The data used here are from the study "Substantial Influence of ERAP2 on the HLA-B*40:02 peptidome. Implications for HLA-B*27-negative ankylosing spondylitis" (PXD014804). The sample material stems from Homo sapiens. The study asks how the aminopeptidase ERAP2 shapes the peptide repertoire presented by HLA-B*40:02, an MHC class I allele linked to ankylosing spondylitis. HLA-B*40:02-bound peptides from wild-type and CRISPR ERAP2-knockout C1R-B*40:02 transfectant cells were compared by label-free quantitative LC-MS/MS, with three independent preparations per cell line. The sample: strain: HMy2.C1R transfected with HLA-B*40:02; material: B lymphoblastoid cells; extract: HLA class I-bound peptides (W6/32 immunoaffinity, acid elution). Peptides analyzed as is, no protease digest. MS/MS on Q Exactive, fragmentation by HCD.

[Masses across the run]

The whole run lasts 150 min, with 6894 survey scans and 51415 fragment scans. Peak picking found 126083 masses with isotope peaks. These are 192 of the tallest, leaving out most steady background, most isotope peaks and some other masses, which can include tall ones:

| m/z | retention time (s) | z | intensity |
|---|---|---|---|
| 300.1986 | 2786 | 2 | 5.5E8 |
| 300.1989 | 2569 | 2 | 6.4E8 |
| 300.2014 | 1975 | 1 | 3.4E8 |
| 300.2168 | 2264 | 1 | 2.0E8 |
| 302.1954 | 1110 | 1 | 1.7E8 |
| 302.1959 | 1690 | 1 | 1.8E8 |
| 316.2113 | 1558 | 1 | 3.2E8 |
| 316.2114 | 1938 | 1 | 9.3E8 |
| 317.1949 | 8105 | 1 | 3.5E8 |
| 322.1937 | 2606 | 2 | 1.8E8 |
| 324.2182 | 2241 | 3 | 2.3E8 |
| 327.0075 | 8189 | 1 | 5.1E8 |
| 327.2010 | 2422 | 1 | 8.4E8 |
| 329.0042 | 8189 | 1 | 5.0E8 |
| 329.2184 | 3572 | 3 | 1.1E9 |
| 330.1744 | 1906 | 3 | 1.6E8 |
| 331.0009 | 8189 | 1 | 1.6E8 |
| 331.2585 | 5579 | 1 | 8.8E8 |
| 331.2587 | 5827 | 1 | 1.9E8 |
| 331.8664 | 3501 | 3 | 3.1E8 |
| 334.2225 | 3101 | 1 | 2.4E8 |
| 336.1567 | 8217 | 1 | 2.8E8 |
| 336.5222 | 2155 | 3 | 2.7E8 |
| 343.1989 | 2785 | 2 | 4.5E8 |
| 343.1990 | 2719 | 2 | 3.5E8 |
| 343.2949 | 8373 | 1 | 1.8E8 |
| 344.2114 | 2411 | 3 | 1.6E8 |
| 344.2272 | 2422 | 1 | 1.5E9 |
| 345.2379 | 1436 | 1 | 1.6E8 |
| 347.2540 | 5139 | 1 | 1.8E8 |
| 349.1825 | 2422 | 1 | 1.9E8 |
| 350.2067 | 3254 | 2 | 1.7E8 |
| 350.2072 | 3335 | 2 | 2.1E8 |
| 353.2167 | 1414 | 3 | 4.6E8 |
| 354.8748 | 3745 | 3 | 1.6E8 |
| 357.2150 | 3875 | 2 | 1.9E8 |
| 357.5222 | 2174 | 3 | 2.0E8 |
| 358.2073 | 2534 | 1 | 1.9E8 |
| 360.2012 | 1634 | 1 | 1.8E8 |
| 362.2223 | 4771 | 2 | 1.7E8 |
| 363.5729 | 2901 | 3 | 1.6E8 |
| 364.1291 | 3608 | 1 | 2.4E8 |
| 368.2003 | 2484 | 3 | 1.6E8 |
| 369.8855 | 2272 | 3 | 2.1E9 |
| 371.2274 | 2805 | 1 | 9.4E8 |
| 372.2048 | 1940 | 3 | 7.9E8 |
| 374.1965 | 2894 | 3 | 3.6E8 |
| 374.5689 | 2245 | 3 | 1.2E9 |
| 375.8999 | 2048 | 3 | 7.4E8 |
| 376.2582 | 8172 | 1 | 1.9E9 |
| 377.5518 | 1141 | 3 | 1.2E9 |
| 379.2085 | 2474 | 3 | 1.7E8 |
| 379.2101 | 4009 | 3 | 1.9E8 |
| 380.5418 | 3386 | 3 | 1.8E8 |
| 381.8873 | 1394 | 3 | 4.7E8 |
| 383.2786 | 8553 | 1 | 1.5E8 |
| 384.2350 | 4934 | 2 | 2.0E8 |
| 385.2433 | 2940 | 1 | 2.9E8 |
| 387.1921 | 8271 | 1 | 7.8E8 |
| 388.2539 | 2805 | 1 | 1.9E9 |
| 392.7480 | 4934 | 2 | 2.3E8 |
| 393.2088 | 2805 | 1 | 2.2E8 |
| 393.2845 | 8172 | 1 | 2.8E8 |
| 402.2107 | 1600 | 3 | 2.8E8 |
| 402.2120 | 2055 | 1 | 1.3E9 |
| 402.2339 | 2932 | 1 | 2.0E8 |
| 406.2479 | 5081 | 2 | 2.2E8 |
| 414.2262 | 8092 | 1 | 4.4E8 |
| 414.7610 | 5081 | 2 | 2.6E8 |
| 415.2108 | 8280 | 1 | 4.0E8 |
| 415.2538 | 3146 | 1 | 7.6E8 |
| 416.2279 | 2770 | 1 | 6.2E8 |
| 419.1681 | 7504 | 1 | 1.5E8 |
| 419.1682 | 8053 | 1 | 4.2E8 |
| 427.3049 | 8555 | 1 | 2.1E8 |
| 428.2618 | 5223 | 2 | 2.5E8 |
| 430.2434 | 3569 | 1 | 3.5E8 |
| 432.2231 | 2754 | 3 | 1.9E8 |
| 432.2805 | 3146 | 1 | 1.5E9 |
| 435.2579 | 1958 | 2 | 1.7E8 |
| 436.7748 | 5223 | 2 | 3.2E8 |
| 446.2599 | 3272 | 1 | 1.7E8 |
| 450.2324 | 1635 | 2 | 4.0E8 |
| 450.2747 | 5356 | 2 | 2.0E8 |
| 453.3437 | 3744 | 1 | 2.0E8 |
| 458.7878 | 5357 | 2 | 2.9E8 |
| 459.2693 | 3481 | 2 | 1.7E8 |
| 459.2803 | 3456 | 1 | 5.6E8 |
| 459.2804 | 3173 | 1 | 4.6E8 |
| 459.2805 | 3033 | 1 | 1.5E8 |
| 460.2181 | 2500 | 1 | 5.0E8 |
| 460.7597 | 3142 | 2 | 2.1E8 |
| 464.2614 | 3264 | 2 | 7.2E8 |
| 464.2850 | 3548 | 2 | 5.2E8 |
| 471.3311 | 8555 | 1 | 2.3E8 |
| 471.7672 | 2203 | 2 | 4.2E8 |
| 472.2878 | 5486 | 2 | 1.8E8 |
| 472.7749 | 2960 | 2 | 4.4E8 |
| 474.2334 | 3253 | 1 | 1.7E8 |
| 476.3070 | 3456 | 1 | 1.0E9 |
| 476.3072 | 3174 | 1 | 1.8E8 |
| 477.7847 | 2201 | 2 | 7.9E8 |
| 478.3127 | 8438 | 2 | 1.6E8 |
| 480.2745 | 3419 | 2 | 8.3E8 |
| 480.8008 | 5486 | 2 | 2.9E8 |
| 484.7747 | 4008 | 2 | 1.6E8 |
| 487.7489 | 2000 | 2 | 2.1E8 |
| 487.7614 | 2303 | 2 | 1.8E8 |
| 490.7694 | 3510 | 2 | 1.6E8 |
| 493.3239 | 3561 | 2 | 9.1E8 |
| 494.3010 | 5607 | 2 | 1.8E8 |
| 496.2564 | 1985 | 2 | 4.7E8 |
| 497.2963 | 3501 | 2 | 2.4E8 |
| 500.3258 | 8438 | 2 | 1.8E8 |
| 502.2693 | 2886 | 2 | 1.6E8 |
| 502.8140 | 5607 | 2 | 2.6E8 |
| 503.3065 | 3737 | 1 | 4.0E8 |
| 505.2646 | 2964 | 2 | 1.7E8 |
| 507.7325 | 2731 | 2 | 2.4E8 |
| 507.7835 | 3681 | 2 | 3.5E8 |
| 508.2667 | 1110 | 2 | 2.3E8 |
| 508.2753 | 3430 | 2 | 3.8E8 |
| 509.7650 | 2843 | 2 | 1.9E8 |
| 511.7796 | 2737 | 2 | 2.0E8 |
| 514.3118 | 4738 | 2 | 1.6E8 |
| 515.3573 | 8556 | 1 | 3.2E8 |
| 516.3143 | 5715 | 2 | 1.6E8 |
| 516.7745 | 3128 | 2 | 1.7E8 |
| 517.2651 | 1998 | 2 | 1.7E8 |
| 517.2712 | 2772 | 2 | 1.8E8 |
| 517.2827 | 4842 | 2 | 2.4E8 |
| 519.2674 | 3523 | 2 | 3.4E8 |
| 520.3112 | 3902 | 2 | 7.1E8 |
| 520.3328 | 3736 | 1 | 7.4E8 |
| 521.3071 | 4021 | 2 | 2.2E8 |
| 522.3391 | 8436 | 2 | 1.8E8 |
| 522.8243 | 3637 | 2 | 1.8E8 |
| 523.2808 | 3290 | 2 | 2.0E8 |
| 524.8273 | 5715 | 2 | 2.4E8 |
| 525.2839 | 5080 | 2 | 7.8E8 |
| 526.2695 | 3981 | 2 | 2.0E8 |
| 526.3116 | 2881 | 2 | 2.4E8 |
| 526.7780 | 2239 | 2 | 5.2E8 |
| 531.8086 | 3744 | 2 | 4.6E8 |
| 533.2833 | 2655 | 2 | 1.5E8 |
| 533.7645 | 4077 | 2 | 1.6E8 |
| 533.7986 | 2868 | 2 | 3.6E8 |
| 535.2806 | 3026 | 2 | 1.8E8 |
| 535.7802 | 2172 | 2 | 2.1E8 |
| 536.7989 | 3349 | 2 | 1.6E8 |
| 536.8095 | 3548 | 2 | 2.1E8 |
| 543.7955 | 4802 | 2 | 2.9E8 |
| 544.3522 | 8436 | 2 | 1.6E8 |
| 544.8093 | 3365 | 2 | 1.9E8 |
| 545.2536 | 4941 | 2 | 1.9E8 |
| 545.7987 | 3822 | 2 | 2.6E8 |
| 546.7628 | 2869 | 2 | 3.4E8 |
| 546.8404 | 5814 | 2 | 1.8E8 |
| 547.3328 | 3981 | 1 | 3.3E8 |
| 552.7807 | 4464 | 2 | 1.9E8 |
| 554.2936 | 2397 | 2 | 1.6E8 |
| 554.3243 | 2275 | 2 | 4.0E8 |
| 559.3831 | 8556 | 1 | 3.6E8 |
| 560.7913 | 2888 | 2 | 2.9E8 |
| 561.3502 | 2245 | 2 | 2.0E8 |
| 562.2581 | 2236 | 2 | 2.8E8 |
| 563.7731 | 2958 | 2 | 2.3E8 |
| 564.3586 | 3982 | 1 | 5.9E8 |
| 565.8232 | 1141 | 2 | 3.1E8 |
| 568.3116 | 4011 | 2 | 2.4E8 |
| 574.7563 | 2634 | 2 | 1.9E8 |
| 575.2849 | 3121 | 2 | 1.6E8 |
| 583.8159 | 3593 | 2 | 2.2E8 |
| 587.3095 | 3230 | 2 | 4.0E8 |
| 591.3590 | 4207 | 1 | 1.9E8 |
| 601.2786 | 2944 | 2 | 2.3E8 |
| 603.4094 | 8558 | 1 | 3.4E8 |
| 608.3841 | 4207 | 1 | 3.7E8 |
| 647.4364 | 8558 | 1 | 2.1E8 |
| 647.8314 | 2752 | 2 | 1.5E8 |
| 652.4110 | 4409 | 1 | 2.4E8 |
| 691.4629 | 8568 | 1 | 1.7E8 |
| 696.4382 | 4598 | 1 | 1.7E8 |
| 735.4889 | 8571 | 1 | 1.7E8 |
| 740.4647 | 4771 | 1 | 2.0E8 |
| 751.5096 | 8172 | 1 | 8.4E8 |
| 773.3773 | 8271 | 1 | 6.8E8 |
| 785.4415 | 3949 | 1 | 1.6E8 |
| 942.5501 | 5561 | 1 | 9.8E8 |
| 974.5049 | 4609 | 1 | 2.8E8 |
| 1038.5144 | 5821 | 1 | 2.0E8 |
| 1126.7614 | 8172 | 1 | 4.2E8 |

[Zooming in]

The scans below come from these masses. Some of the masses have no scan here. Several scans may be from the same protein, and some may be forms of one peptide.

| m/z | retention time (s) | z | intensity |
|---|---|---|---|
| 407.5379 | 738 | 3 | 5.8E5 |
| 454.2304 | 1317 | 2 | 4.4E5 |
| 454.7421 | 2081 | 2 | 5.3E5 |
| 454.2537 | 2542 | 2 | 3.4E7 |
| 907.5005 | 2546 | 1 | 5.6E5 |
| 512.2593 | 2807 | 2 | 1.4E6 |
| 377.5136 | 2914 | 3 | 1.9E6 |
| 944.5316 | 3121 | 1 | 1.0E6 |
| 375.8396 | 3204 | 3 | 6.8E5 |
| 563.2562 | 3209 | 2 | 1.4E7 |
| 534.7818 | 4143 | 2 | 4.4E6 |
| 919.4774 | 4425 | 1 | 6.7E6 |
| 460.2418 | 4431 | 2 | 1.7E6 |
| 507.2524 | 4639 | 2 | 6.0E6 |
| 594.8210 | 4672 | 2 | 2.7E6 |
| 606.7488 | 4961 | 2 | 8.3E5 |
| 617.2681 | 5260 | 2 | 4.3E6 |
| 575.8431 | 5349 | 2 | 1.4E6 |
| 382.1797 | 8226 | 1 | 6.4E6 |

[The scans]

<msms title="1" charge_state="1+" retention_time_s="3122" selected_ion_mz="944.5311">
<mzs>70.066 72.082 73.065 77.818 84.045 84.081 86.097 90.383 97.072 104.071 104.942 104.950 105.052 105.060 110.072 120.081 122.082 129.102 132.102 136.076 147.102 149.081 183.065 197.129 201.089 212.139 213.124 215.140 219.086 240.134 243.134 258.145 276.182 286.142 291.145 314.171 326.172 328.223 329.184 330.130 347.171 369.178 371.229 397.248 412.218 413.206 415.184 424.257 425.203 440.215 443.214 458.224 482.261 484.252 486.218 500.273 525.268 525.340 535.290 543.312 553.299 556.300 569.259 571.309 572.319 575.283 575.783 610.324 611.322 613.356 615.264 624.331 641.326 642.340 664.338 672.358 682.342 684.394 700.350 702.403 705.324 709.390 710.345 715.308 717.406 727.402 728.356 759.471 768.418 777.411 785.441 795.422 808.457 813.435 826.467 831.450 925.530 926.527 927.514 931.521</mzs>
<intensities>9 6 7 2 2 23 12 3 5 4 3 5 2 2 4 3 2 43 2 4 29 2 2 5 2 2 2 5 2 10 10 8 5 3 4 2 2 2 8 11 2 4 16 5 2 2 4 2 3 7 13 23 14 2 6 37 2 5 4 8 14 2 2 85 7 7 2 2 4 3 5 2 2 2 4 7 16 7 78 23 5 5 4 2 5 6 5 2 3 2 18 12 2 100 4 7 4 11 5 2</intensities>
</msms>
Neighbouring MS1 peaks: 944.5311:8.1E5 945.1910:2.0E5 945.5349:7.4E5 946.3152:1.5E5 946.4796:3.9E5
What each peak is: E-H2O immonium 84.045 | K-NH3 immonium 84.081 | L/I immonium 86.097 | y1 132.102 | internal EA 201.089 | a2 215.140 | internal EK-H2O 240.134 | b2 243.134 | internal EK 258.145 | internal AEI 314.171 | internal KEA 329.184 | internal EAE 330.130 | b3 371.229 | internal EAEI 443.214 | internal EKEA 458.224 | b4-H2O 482.261 | b4 500.273 | a5 543.312 | b5-H2O 553.299 | y5-H2O 556.300 | b5 571.309 | a6 672.358 | b6-H2O 682.342 | y6-H2O 684.394 | b6 700.350 | y6 702.403 | a7 785.441 | b7-H2O 795.422 | b7 813.435 | y7 831.450 | prec-H2O 926.527
Match: IEKEAEIL (prob. 0.95)
From: Mitogen-activated protein kinase kinase kinase 20 (MAP3K20, Q9NYL2)

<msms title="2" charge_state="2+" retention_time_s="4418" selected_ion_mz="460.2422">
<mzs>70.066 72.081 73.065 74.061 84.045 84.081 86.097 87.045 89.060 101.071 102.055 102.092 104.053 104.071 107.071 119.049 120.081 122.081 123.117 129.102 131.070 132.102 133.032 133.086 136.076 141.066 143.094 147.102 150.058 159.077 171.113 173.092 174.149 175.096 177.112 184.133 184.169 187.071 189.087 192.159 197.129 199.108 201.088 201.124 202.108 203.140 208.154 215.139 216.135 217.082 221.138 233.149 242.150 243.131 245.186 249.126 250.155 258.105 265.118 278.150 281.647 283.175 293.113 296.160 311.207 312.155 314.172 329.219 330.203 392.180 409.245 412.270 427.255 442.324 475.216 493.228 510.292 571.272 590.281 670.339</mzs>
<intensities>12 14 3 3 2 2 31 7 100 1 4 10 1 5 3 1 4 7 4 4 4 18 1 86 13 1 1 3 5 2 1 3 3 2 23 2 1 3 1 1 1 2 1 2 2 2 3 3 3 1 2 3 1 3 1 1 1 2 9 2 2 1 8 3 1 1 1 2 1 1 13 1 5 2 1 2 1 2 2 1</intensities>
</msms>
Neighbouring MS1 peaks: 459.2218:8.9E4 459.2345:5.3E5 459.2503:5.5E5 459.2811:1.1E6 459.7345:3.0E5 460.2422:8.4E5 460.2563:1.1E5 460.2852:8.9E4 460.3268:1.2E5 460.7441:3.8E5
What each peak is: P immonium 70.066 | V immonium 72.081 | T immonium 74.061 | E-H2O immonium 84.045 | L/I immonium 86.097 | E immonium 102.055 | y1 132.102 | Y immonium 136.076 | y2-H2O 215.139 | y2 233.149 | a2 265.118 | internal TPP-H2O 278.150 | b2 293.113 | internal TPP 296.160 | y3 330.203 | b3 392.180 | y4-H2O 409.245 | y4 427.255 | b4-H2O 475.216 | b4 493.228 | y5-H2O 510.292 | b5 590.281
Match: YEVTPPTL (prob. 0.99)
From: Asparagine--tRNA ligase, cytoplasmic (NARS1, O43776)

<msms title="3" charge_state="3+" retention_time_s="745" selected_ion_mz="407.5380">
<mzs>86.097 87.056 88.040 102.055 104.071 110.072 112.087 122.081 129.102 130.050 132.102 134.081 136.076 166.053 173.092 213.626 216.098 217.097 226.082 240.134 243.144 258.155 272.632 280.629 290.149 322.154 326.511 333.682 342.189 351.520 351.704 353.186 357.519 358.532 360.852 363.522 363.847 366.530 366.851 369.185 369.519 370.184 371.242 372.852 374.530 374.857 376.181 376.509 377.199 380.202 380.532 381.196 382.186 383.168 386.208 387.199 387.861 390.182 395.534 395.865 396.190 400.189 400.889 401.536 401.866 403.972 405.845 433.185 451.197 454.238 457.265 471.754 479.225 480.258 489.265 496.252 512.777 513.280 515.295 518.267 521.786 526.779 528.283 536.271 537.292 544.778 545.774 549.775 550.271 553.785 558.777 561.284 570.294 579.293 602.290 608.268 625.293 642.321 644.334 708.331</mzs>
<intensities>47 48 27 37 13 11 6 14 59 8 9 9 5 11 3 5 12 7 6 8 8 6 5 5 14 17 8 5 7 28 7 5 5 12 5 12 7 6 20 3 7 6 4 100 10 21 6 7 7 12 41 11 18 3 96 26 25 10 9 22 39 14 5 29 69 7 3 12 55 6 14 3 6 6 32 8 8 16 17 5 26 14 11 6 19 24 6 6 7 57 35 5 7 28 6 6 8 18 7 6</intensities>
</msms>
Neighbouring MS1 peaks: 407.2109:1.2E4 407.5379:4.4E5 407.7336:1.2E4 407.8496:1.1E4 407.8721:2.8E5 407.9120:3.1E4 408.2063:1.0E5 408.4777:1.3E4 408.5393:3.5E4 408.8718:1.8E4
What each peak is: L/I immonium 86.097 | a1 87.056 | E immonium 102.055 | R-NH3 immonium 112.087 | y1 166.053 | a2 216.098 | y3-H2O++ 217.097 | b2-H2O 226.082 | y2-CH4SO 258.155 | y4++ 290.149 | y2 322.154 | y7+++ 326.511 | b6-NH3++ 377.199 | b3-H2O 382.186 | b3-NH3 383.168 | prec-CH4SO+++ 386.208 | y3-CH4SO 387.199 | b3 400.189 | prec-H2O+++ 401.536 | prec-NH3+++ 401.866 | y3-H2O 433.185 | y3 451.197 | y7-CH4SO++ 457.265 | y7-H2O++ 480.258 | y7++ 489.265 | b4-NH3 496.252 | b4 513.280 | y4-CH4SO 515.295 | y8-CH4SO++ 521.786 | b8++ 528.283 | y8-H2O++ 544.778 | y8++ 553.785 | y4-H2O 561.284 | y4 579.293 | b5-NH3 625.293 | b5 642.321 | y5-CH4SO 644.334 | y5 708.331
Match: NERIEKERM[+15.9949] (prob. 0.90)
From: SWI/SNF-related matrix-associated actin-dependent regulator of chromatin subfamily A member 4 (SMARCA4, P51532)

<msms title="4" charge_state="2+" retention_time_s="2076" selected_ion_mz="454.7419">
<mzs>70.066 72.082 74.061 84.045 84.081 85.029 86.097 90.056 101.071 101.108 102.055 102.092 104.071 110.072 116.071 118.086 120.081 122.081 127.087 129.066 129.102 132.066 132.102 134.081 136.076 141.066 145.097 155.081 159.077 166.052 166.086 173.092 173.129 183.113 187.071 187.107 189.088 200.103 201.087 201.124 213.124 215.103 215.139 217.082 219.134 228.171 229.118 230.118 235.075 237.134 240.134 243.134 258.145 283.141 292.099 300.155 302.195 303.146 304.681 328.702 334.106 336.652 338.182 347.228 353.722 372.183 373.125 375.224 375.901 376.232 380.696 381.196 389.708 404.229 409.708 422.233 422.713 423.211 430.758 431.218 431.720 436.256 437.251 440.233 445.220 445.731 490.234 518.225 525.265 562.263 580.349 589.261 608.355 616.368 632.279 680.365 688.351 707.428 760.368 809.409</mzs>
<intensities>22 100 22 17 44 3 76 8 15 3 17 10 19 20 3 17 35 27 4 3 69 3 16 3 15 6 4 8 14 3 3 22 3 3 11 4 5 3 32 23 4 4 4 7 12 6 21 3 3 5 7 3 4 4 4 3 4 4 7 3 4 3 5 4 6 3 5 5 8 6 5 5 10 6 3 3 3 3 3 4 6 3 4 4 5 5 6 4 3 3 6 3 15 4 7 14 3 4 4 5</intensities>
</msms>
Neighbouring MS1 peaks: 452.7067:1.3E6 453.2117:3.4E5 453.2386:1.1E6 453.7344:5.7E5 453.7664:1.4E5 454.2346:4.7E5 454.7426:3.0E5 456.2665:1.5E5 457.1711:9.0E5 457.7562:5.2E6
What each peak is: V immonium 72.082 | E-H2O immonium 84.045 | K-NH3 immonium 84.081 | L/I immonium 86.097 | K immonium 101.108 | E immonium 102.055 | y1 132.102 | a2 201.124 | y4-NH3++ 215.139 | y2 219.134 | b2 229.118 | y3 347.228 | y6-CH4SO 616.368 | y6 680.365 | y7 809.409
Match: VESM[+15.9949]VKSL (prob. 0.99)
From: Protein FAM136A (FAM136A, Q96C01)

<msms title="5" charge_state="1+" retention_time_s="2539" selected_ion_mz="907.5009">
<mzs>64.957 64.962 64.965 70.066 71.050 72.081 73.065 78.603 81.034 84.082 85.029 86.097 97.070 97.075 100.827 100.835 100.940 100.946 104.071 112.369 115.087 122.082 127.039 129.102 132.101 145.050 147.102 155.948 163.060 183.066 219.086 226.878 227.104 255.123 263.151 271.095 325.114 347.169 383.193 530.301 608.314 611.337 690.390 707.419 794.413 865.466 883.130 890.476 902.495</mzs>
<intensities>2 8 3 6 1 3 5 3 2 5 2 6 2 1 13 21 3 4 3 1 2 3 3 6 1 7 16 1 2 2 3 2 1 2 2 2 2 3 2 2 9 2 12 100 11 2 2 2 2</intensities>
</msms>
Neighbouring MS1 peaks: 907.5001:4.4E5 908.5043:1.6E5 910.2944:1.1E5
What each peak is: P immonium 70.066 | L/I immonium 86.097 | y1 132.101 | internal EP 227.104 | b6 608.314 | y7-NH3 690.390 | y7 707.419 | prec-NH3 890.476
Match: AEPGPRPAL (prob. 0.90)
From: TBC1 domain family member 10A (TBC1D10A, Q9BXI6)

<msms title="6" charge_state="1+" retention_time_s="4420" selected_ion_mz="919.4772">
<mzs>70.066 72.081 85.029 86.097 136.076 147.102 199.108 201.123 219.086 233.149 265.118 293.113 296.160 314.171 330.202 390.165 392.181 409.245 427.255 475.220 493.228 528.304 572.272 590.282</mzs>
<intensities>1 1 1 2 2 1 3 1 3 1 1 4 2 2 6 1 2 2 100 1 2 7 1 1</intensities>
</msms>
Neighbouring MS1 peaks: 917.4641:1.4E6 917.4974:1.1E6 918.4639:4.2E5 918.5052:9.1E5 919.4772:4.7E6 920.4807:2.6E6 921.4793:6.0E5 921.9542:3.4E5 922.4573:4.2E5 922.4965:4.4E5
The same neutral mass as scan 2, at another charge and at about the same time. Recurring here: scan 2's b2, b3, b4, b5, y2, y3 and y4.
What each peak is: P immonium 70.066 | V immonium 72.081 | L/I immonium 86.097 | Y immonium 136.076 | internal TP 199.108 | internal VT 201.123 | y2 233.149 | a2 265.118 | b2 293.113 | internal TPP 296.160 | y3 330.202 | b3 392.181 | y4-H2O 409.245 | y4 427.255 | b4-H2O 475.220 | b4 493.228 | y5 528.304 | b5-H2O 572.272 | b5 590.282
Match: YEVTPPTL (prob. 0.99)
From: Asparagine--tRNA ligase, cytoplasmic (NARS1, O43776)

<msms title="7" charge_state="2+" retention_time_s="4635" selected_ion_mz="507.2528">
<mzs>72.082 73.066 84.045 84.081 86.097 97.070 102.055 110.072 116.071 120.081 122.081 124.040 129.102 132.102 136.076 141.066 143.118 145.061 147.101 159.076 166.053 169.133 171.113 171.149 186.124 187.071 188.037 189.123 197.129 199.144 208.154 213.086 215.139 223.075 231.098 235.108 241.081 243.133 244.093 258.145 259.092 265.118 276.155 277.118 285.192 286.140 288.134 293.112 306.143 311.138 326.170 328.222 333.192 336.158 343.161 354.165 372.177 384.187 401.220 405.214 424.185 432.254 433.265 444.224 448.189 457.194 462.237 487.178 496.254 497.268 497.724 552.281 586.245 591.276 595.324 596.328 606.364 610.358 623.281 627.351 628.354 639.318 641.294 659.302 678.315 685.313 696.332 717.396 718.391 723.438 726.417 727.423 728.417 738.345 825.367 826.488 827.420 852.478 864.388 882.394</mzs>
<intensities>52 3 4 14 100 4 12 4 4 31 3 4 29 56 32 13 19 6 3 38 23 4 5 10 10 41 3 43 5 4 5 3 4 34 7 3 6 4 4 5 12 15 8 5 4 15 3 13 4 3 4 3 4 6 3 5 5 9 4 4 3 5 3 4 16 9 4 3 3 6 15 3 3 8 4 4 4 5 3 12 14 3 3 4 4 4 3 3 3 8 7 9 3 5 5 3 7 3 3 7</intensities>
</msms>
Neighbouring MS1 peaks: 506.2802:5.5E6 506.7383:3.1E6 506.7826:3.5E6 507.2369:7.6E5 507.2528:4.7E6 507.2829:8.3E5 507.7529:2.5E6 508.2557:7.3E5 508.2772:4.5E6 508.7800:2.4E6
What each peak is: E-H2O immonium 84.045 | K-NH3 immonium 84.081 | L/I immonium 86.097 | E immonium 102.055 | F immonium 120.081 | y1 132.102 | a2 159.076 | y2-H2O 171.113 | b2 187.071 | y2 189.123 | y3-H2O 258.145 | y3 276.155 | y4-H2O 405.214 | internal FEF 424.185 | b4-H2O 444.224 | b4 462.237 | internal KFEF 552.281 | b5 591.276 | b6 738.345 | b8-H2O 864.388 | b8 882.394
Match: GEKFEFSGL (prob. 0.99)
From: Nck-associated protein 1-like (NCKAP1L, P55160)

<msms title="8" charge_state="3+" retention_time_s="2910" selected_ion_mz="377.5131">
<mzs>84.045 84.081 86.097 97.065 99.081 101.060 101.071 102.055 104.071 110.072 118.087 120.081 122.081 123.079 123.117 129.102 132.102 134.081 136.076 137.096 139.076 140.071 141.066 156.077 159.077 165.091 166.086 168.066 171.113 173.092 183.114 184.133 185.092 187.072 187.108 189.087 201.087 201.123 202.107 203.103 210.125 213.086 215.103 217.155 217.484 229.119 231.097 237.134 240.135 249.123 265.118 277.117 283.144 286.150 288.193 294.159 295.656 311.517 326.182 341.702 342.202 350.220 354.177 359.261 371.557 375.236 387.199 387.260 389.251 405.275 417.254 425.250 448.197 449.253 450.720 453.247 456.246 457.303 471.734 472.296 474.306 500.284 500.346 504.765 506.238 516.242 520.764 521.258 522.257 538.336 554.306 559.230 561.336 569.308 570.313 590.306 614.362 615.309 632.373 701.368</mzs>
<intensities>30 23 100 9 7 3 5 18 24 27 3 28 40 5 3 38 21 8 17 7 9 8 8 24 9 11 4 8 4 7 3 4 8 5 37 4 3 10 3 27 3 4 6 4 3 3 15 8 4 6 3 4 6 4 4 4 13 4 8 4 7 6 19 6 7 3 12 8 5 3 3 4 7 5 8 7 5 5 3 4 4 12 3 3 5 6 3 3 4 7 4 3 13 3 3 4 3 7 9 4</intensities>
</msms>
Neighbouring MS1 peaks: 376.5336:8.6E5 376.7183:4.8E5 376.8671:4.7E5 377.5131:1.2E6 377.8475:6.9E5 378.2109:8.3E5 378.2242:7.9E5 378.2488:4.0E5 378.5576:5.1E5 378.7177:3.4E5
What each peak is: E-H2O immonium 84.045 | E immonium 102.055 | H immonium 110.072 | F immonium 120.081 | Y immonium 136.076 | y1 156.077 | a2 203.103 | b2-H2O 213.086 | b2 231.097 | y5++ 295.656 | y3 354.177 | internal FYH 448.197 | y7++ 450.720 | y4 453.247 | y8-H2O++ 506.238 | y5 590.306
Match: TEFYHVPTH (prob. 0.99)
From: PDZ and LIM domain protein 5 (PDLIM5, Q96HC4)

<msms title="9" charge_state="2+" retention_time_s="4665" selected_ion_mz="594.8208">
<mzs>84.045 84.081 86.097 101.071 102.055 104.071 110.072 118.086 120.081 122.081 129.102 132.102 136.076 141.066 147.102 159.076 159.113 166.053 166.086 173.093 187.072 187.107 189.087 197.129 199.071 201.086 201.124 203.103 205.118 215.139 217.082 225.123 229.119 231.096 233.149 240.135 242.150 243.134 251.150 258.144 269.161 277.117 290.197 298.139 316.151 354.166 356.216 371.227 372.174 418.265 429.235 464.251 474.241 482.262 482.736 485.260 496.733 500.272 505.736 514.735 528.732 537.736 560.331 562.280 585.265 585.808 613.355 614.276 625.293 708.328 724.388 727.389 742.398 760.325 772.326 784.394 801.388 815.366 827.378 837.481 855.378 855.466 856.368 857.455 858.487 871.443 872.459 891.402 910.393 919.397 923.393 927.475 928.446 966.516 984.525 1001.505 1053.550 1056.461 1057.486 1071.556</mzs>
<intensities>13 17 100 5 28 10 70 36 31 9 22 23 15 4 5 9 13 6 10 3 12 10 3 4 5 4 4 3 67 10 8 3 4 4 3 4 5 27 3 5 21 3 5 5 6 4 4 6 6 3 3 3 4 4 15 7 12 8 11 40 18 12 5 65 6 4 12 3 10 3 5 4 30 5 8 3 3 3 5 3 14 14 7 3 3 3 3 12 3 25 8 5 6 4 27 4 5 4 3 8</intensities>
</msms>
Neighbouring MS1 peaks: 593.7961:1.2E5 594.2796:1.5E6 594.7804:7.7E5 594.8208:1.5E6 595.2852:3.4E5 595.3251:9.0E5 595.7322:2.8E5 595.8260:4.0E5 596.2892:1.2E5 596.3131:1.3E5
What each peak is: E-H2O immonium 84.045 | K-NH3 immonium 84.081 | L/I immonium 86.097 | E immonium 102.055 | y1 118.086 | y2-H2O 187.107 | y2 205.118 | b2-H2O 240.135 | b2 258.144 | y3-H2O 316.151 | internal ELE-H2O 354.166 | internal LEL 356.216 | b3 371.227 | internal ELE 372.174 | y4-H2O 429.235 | b4-H2O 482.262 | internal ELEL 485.260 | b4 500.272 | b5 613.355 | b6-H2O 724.388 | b6 742.398 | b8-H2O 966.516 | b8 984.525 | b9-H2O 1053.550 | b9 1071.556
Match: KELELELESV (prob. 0.99)
From: Centriole and centriolar satellite protein OFD1 (OFD1, O75665)

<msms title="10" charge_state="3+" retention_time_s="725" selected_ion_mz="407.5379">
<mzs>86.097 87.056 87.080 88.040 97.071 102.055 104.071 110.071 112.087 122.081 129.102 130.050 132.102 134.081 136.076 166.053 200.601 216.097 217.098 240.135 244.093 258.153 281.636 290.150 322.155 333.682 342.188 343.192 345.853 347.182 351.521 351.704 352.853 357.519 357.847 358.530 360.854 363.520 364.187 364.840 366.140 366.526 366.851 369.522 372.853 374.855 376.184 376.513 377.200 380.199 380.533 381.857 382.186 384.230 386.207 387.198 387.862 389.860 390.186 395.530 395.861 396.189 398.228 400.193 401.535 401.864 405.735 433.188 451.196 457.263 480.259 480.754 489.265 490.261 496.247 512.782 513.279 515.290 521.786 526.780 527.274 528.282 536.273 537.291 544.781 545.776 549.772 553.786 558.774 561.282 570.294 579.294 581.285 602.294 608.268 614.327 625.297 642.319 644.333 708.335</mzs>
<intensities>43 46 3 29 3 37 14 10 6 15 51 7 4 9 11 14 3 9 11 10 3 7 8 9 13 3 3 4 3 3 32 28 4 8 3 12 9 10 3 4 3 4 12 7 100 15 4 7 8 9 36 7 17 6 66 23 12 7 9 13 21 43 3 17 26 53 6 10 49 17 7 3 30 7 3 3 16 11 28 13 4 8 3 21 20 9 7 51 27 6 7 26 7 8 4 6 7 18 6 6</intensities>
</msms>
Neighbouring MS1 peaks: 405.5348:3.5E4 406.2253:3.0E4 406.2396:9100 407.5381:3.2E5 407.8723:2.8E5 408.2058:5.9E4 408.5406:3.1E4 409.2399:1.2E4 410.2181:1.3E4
The same precursor as scan 3 and at about the same time. Shared peaks include that scan's y1, y2, y3, y4, y4++, y5, y7++ and y8++.
What each peak is: L/I immonium 86.097 | a1 87.056 | E immonium 102.055 | R-NH3 immonium 112.087 | y1 166.053 | b3++ 200.601 | a2 216.097 | y3-H2O++ 217.098 | b2 244.093 | y4-NH3++ 281.636 | y4++ 290.150 | y2 322.155 | b6-NH3++ 377.200 | b3-H2O 382.186 | prec-CH4SO+++ 386.207 | y3-CH4SO 387.198 | b3 400.193 | prec-H2O+++ 401.535 | prec-NH3+++ 401.864 | y3-H2O 433.188 | y3 451.196 | y7-CH4SO++ 457.263 | y7-H2O++ 480.259 | y7-NH3++ 480.754 | y7++ 489.265 | b4-NH3 496.247 | b4 513.279 | y4-CH4SO 515.290 | y8-CH4SO++ 521.786 | b8++ 528.282 | y8-H2O++ 544.781 | y8++ 553.786 | y4-H2O 561.282 | y4 579.294 | a5 614.327 | b5-NH3 625.297 | b5 642.319 | y5-CH4SO 644.333 | y5 708.335
Match: NERIEKERM[+15.9949] (prob. 0.90)
From: SWI/SNF-related matrix-associated actin-dependent regulator of chromatin subfamily A member 4 (SMARCA4, P51532)

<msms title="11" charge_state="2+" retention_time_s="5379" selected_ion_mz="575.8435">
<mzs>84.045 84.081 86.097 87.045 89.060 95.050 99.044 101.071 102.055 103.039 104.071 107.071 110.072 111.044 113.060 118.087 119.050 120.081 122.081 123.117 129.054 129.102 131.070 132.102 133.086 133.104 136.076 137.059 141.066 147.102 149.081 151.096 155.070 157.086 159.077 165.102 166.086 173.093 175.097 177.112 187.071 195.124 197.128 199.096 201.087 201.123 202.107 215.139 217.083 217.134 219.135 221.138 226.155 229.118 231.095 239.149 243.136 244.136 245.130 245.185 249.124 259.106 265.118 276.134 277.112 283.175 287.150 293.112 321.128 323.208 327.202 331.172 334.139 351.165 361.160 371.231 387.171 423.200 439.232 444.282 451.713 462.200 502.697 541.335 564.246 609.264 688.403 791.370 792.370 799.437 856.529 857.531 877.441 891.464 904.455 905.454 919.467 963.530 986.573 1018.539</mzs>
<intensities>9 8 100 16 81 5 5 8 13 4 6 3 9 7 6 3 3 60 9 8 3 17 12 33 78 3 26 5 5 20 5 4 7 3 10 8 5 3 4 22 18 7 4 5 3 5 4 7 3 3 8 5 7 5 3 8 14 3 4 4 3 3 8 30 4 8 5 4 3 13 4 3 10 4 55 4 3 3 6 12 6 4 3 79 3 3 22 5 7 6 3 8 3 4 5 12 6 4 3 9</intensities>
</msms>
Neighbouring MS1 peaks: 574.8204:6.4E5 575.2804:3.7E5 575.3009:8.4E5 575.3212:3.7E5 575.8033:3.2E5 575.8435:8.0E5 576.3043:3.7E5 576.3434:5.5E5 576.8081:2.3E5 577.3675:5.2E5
What each peak is: none made
Match: not identified

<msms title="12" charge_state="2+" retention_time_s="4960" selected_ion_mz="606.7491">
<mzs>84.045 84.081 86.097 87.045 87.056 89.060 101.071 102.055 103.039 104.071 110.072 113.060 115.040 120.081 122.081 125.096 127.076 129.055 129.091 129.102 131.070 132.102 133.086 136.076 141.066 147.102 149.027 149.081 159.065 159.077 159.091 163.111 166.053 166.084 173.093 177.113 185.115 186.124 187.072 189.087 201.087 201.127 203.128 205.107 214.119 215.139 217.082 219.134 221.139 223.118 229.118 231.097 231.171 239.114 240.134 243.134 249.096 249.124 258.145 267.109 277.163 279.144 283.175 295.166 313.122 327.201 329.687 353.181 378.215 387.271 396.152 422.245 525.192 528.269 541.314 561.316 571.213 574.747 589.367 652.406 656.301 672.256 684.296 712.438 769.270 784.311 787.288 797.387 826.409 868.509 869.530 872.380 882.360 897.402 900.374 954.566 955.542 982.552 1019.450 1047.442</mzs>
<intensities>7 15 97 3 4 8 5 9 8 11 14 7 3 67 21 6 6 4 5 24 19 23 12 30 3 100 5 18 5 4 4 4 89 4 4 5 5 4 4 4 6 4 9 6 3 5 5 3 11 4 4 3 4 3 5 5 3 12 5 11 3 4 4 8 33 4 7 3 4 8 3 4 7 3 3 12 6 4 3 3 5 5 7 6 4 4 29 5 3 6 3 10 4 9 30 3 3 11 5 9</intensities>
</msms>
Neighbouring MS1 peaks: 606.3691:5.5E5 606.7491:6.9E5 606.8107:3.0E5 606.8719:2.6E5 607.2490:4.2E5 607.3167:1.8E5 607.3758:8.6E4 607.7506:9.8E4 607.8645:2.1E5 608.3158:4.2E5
What each peak is: E-H2O immonium 84.045 | L/I immonium 86.097 | E immonium 102.055 | H immonium 110.072 | F immonium 120.081 | y1 166.053 | a2 239.114 | b2-H2O 249.096 | y2-CH4SO 249.124 | b2 267.109 | y2 313.122 | b3 396.152 | b4 525.192 | prec-CH4SO++ 574.747 | b5 672.256 | b6 787.288 | a7 872.380 | b7-H2O 882.360 | b7 900.374 | a8 1019.450 | b8 1047.442
Match: HEEEFDLFM[+15.9949] (prob. 0.99)
From: SWI/SNF-related matrix-associated actin-dependent regulator of chromatin subfamily A member 4 (SMARCA4, P51532)

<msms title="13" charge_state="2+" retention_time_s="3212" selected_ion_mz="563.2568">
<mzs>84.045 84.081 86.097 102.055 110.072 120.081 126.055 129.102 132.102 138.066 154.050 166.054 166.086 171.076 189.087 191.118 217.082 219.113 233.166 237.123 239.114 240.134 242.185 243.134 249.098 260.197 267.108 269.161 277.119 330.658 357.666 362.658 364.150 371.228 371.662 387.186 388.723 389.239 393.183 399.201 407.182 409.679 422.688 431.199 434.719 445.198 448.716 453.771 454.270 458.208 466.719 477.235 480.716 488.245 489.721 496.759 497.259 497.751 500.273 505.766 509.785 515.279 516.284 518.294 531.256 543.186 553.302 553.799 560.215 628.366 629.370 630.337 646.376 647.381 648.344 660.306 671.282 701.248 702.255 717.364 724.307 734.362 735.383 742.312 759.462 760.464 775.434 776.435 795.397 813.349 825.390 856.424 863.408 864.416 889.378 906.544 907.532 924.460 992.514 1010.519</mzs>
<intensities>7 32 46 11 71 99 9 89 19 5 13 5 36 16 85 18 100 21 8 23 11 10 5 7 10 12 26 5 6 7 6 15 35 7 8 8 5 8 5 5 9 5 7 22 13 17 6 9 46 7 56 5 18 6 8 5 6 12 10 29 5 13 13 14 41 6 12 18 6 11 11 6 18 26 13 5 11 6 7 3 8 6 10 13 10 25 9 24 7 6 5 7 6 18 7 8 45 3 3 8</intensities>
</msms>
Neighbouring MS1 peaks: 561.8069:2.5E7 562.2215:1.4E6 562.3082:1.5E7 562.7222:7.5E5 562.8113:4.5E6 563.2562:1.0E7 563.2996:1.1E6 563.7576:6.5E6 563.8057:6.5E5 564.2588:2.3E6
What each peak is: E-H2O immonium 84.045 | K-NH3 immonium 84.081 | E immonium 102.055 | H immonium 110.072 | F immonium 120.081 | y1 166.086 | y2-H2O 219.113 | y2 237.123 | a2 239.114 | b2-H2O 249.098 | b2 267.108 | b6-H2O++ 362.658 | b6++ 371.662 | b7++ 445.198 | b8++ 480.716 | prec-CH4SO++ 531.256 | b4 543.186 | b5 671.282 | b6-H2O 724.307 | b6 742.312 | b7-CH4SO 825.390 | b7 889.378
Match: HEM[+15.9949]EKAFAF (prob. 0.99)
From: E3 ubiquitin-protein ligase makorin-2 (MKRN2, Q9H000)
Probable second peptide in the scan: SEFLKEEKL [z=2] - y1 132.102 | b2 217.082 | y2 260.197 | b3 364.150 | y3 389.239 | b4 477.235 | y5 646.376 | y6 759.462 | b7 863.408

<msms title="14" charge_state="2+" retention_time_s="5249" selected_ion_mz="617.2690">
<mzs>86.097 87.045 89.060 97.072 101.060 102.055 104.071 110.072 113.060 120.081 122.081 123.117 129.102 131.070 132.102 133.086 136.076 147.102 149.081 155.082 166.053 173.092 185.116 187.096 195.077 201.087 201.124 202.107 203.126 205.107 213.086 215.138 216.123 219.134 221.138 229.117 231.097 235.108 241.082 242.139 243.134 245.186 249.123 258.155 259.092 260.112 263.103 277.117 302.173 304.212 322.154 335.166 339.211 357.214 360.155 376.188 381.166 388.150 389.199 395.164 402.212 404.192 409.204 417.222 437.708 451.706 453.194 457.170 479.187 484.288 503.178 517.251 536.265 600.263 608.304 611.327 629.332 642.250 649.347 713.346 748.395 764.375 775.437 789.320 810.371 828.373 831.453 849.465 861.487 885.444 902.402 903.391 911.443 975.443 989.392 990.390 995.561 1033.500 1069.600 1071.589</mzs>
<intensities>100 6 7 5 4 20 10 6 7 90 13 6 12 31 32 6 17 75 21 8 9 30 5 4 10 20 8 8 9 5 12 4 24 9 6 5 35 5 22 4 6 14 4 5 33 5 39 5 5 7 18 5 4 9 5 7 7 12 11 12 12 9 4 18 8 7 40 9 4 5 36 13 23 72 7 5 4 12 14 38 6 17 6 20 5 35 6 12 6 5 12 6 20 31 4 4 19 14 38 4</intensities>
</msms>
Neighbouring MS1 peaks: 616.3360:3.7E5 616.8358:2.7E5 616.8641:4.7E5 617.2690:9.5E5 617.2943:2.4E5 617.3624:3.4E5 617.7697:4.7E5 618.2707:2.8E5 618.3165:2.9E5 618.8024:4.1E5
What each peak is: L/I immonium 86.097 | a1 102.055 | F immonium 120.081 | y1 166.053 | a2 231.097 | b2-H2O 241.082 | y2-CH4SO 258.155 | b2 259.092 | y2 322.154 | internal FDL 376.188 | b3-H2O 388.150 | y3-CH4SO 389.199 | y3 453.194 | b4-H2O 503.178 | y4-CH4SO 536.265 | y4 600.263 | y5-CH4SO 649.347 | y5 713.346 | y6-CH4SO 764.375 | y6 828.373 | y7-CH4SO 911.443 | y7 975.443
Match: EEFDLFMRM[+15.9949] (prob. 0.99)
From: SWI/SNF-related matrix-associated actin-dependent regulator of chromatin subfamily A member 4 (SMARCA4, P51532) (or a close relative)

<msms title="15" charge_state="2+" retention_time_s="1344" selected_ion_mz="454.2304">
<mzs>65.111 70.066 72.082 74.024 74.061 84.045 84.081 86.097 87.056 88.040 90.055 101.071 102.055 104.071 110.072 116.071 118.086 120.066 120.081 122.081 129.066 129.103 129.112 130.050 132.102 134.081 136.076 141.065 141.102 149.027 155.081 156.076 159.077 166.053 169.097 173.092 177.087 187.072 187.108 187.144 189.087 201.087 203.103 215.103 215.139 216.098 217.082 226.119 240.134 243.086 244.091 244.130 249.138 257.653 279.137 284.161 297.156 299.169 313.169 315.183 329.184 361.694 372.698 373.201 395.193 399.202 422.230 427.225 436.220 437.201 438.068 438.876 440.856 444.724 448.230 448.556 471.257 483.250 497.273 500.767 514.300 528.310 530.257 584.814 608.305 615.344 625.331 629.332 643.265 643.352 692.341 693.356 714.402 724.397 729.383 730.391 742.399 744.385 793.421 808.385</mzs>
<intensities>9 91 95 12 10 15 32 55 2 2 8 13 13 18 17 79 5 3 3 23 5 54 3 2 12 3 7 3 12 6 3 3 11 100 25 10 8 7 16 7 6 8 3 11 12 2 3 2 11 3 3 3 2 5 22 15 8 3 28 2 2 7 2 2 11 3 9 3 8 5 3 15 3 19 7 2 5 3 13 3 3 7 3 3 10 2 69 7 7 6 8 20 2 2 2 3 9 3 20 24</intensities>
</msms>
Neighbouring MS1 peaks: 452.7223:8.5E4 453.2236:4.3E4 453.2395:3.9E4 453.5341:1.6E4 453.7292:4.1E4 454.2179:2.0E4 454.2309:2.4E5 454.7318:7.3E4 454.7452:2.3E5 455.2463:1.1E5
What each peak is: V immonium 72.082 | Q-NH3 immonium 84.045 | K-NH3 immonium 84.081 | L/I immonium 86.097 | D immonium 88.040 | Q immonium 101.071 | y1-CH4SO 102.055 | y1 166.053 | a2 187.108 | b2 215.103 | y2-CH4SO 215.139 | y2 279.137 | prec-CH4SO++ 422.230 | y4 437.201 | b4 471.257 | b6 629.332 | y6 693.356 | b7-H2O 724.397 | b7 742.399 | y7-CH4SO 744.385 | y7 808.385
Match: VDKQSALM[+15.9949] (prob. 0.95)
From: SWI/SNF-related matrix-associated actin-dependent regulator of chromatin subfamily A member 4 (SMARCA4, P51532)

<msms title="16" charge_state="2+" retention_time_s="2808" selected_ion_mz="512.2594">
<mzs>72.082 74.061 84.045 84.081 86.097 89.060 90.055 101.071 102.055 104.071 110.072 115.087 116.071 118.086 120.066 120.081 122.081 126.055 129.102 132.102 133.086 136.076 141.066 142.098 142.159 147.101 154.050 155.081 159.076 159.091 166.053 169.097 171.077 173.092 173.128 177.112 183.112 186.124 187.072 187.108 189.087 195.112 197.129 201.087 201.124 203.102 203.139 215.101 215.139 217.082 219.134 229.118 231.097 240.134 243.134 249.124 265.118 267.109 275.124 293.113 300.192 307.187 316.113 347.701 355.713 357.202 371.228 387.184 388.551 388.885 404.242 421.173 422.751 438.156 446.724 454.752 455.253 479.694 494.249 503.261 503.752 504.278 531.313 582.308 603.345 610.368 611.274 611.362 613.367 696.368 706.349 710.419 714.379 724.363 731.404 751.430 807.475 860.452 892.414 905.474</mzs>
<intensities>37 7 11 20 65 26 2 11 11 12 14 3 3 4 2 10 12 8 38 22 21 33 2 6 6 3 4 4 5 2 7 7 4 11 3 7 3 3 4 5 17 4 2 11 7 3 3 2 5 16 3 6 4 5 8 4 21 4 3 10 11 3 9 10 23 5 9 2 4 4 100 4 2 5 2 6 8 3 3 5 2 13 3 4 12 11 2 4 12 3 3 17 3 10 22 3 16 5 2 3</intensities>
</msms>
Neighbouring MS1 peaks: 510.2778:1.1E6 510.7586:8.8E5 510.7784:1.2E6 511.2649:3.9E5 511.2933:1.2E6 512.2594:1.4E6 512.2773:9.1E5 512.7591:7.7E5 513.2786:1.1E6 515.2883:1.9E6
What each peak is: V immonium 72.082 | E-H2O immonium 84.045 | L/I immonium 86.097 | Q immonium 101.071 | E immonium 102.055 | y1 132.102 | Y immonium 136.076 | a2 265.118 | b2 293.113 | y6-H2O++ 357.202 | b3 421.173 | prec-NH3++ 503.752 | y4 504.278 | y5 603.345 | y6-NH3 714.379 | y6 731.404 | y7 860.452 | b7 892.414
Match: YEQVSERL (prob. 0.95)
From: Telomerase protein component 1 (TEP1, Q99973)

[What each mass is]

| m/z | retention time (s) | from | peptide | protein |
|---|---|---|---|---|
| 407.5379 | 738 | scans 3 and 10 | NERIEKERM[+15.9949] | SMARCA4 |
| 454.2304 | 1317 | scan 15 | VDKQSALM[+15.9949] | SMARCA4 |
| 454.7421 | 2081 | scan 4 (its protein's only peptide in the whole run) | VESM[+15.9949]VKSL | FAM136A (rests on one peptide) |
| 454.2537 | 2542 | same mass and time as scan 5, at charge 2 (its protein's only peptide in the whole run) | AEPGPRPAL | TBC1D10A (rests on one peptide) |
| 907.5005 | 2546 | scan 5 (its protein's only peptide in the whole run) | AEPGPRPAL | TBC1D10A (rests on one peptide) |
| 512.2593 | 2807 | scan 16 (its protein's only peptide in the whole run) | YEQVSERL | TEP1 (rests on one peptide) |
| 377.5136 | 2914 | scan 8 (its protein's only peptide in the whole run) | TEFYHVPTH | PDLIM5 (rests on one peptide) |
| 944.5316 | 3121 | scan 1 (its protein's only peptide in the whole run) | IEKEAEIL | MAP3K20 (rests on one peptide) |
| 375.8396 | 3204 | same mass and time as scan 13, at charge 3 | HEM[+15.9949]EKAFAF | MKRN2 |
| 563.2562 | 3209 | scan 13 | HEM[+15.9949]EKAFAF | MKRN2 |
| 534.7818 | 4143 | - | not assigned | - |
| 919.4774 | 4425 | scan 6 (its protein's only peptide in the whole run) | YEVTPPTL | NARS1 (rests on one peptide) |
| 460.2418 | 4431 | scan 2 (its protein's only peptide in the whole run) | YEVTPPTL | NARS1 (rests on one peptide) |
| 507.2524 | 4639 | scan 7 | GEKFEFSGL | NCKAP1L |
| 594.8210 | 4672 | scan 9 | KELELELESV | OFD1 |
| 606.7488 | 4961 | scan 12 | HEEEFDLFM[+15.9949] | SMARCA4 |
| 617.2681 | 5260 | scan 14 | EEFDLFMRM[+15.9949] | SMARCA4 (or a close relative) |
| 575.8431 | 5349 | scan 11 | not assigned | - |
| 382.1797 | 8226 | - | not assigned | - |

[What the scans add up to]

- Scans 3, 10, 12, 14 and 15: 4 peptides of SWI/SNF-related matrix-associated actin-dependent regulator of chromatin subfamily A member 4 (SMARCA4, P51532). These scans cover residues 519-527, 742-749 and 1309-1319 of its 1647 residues. 1 of the peptides could also come from a close relative.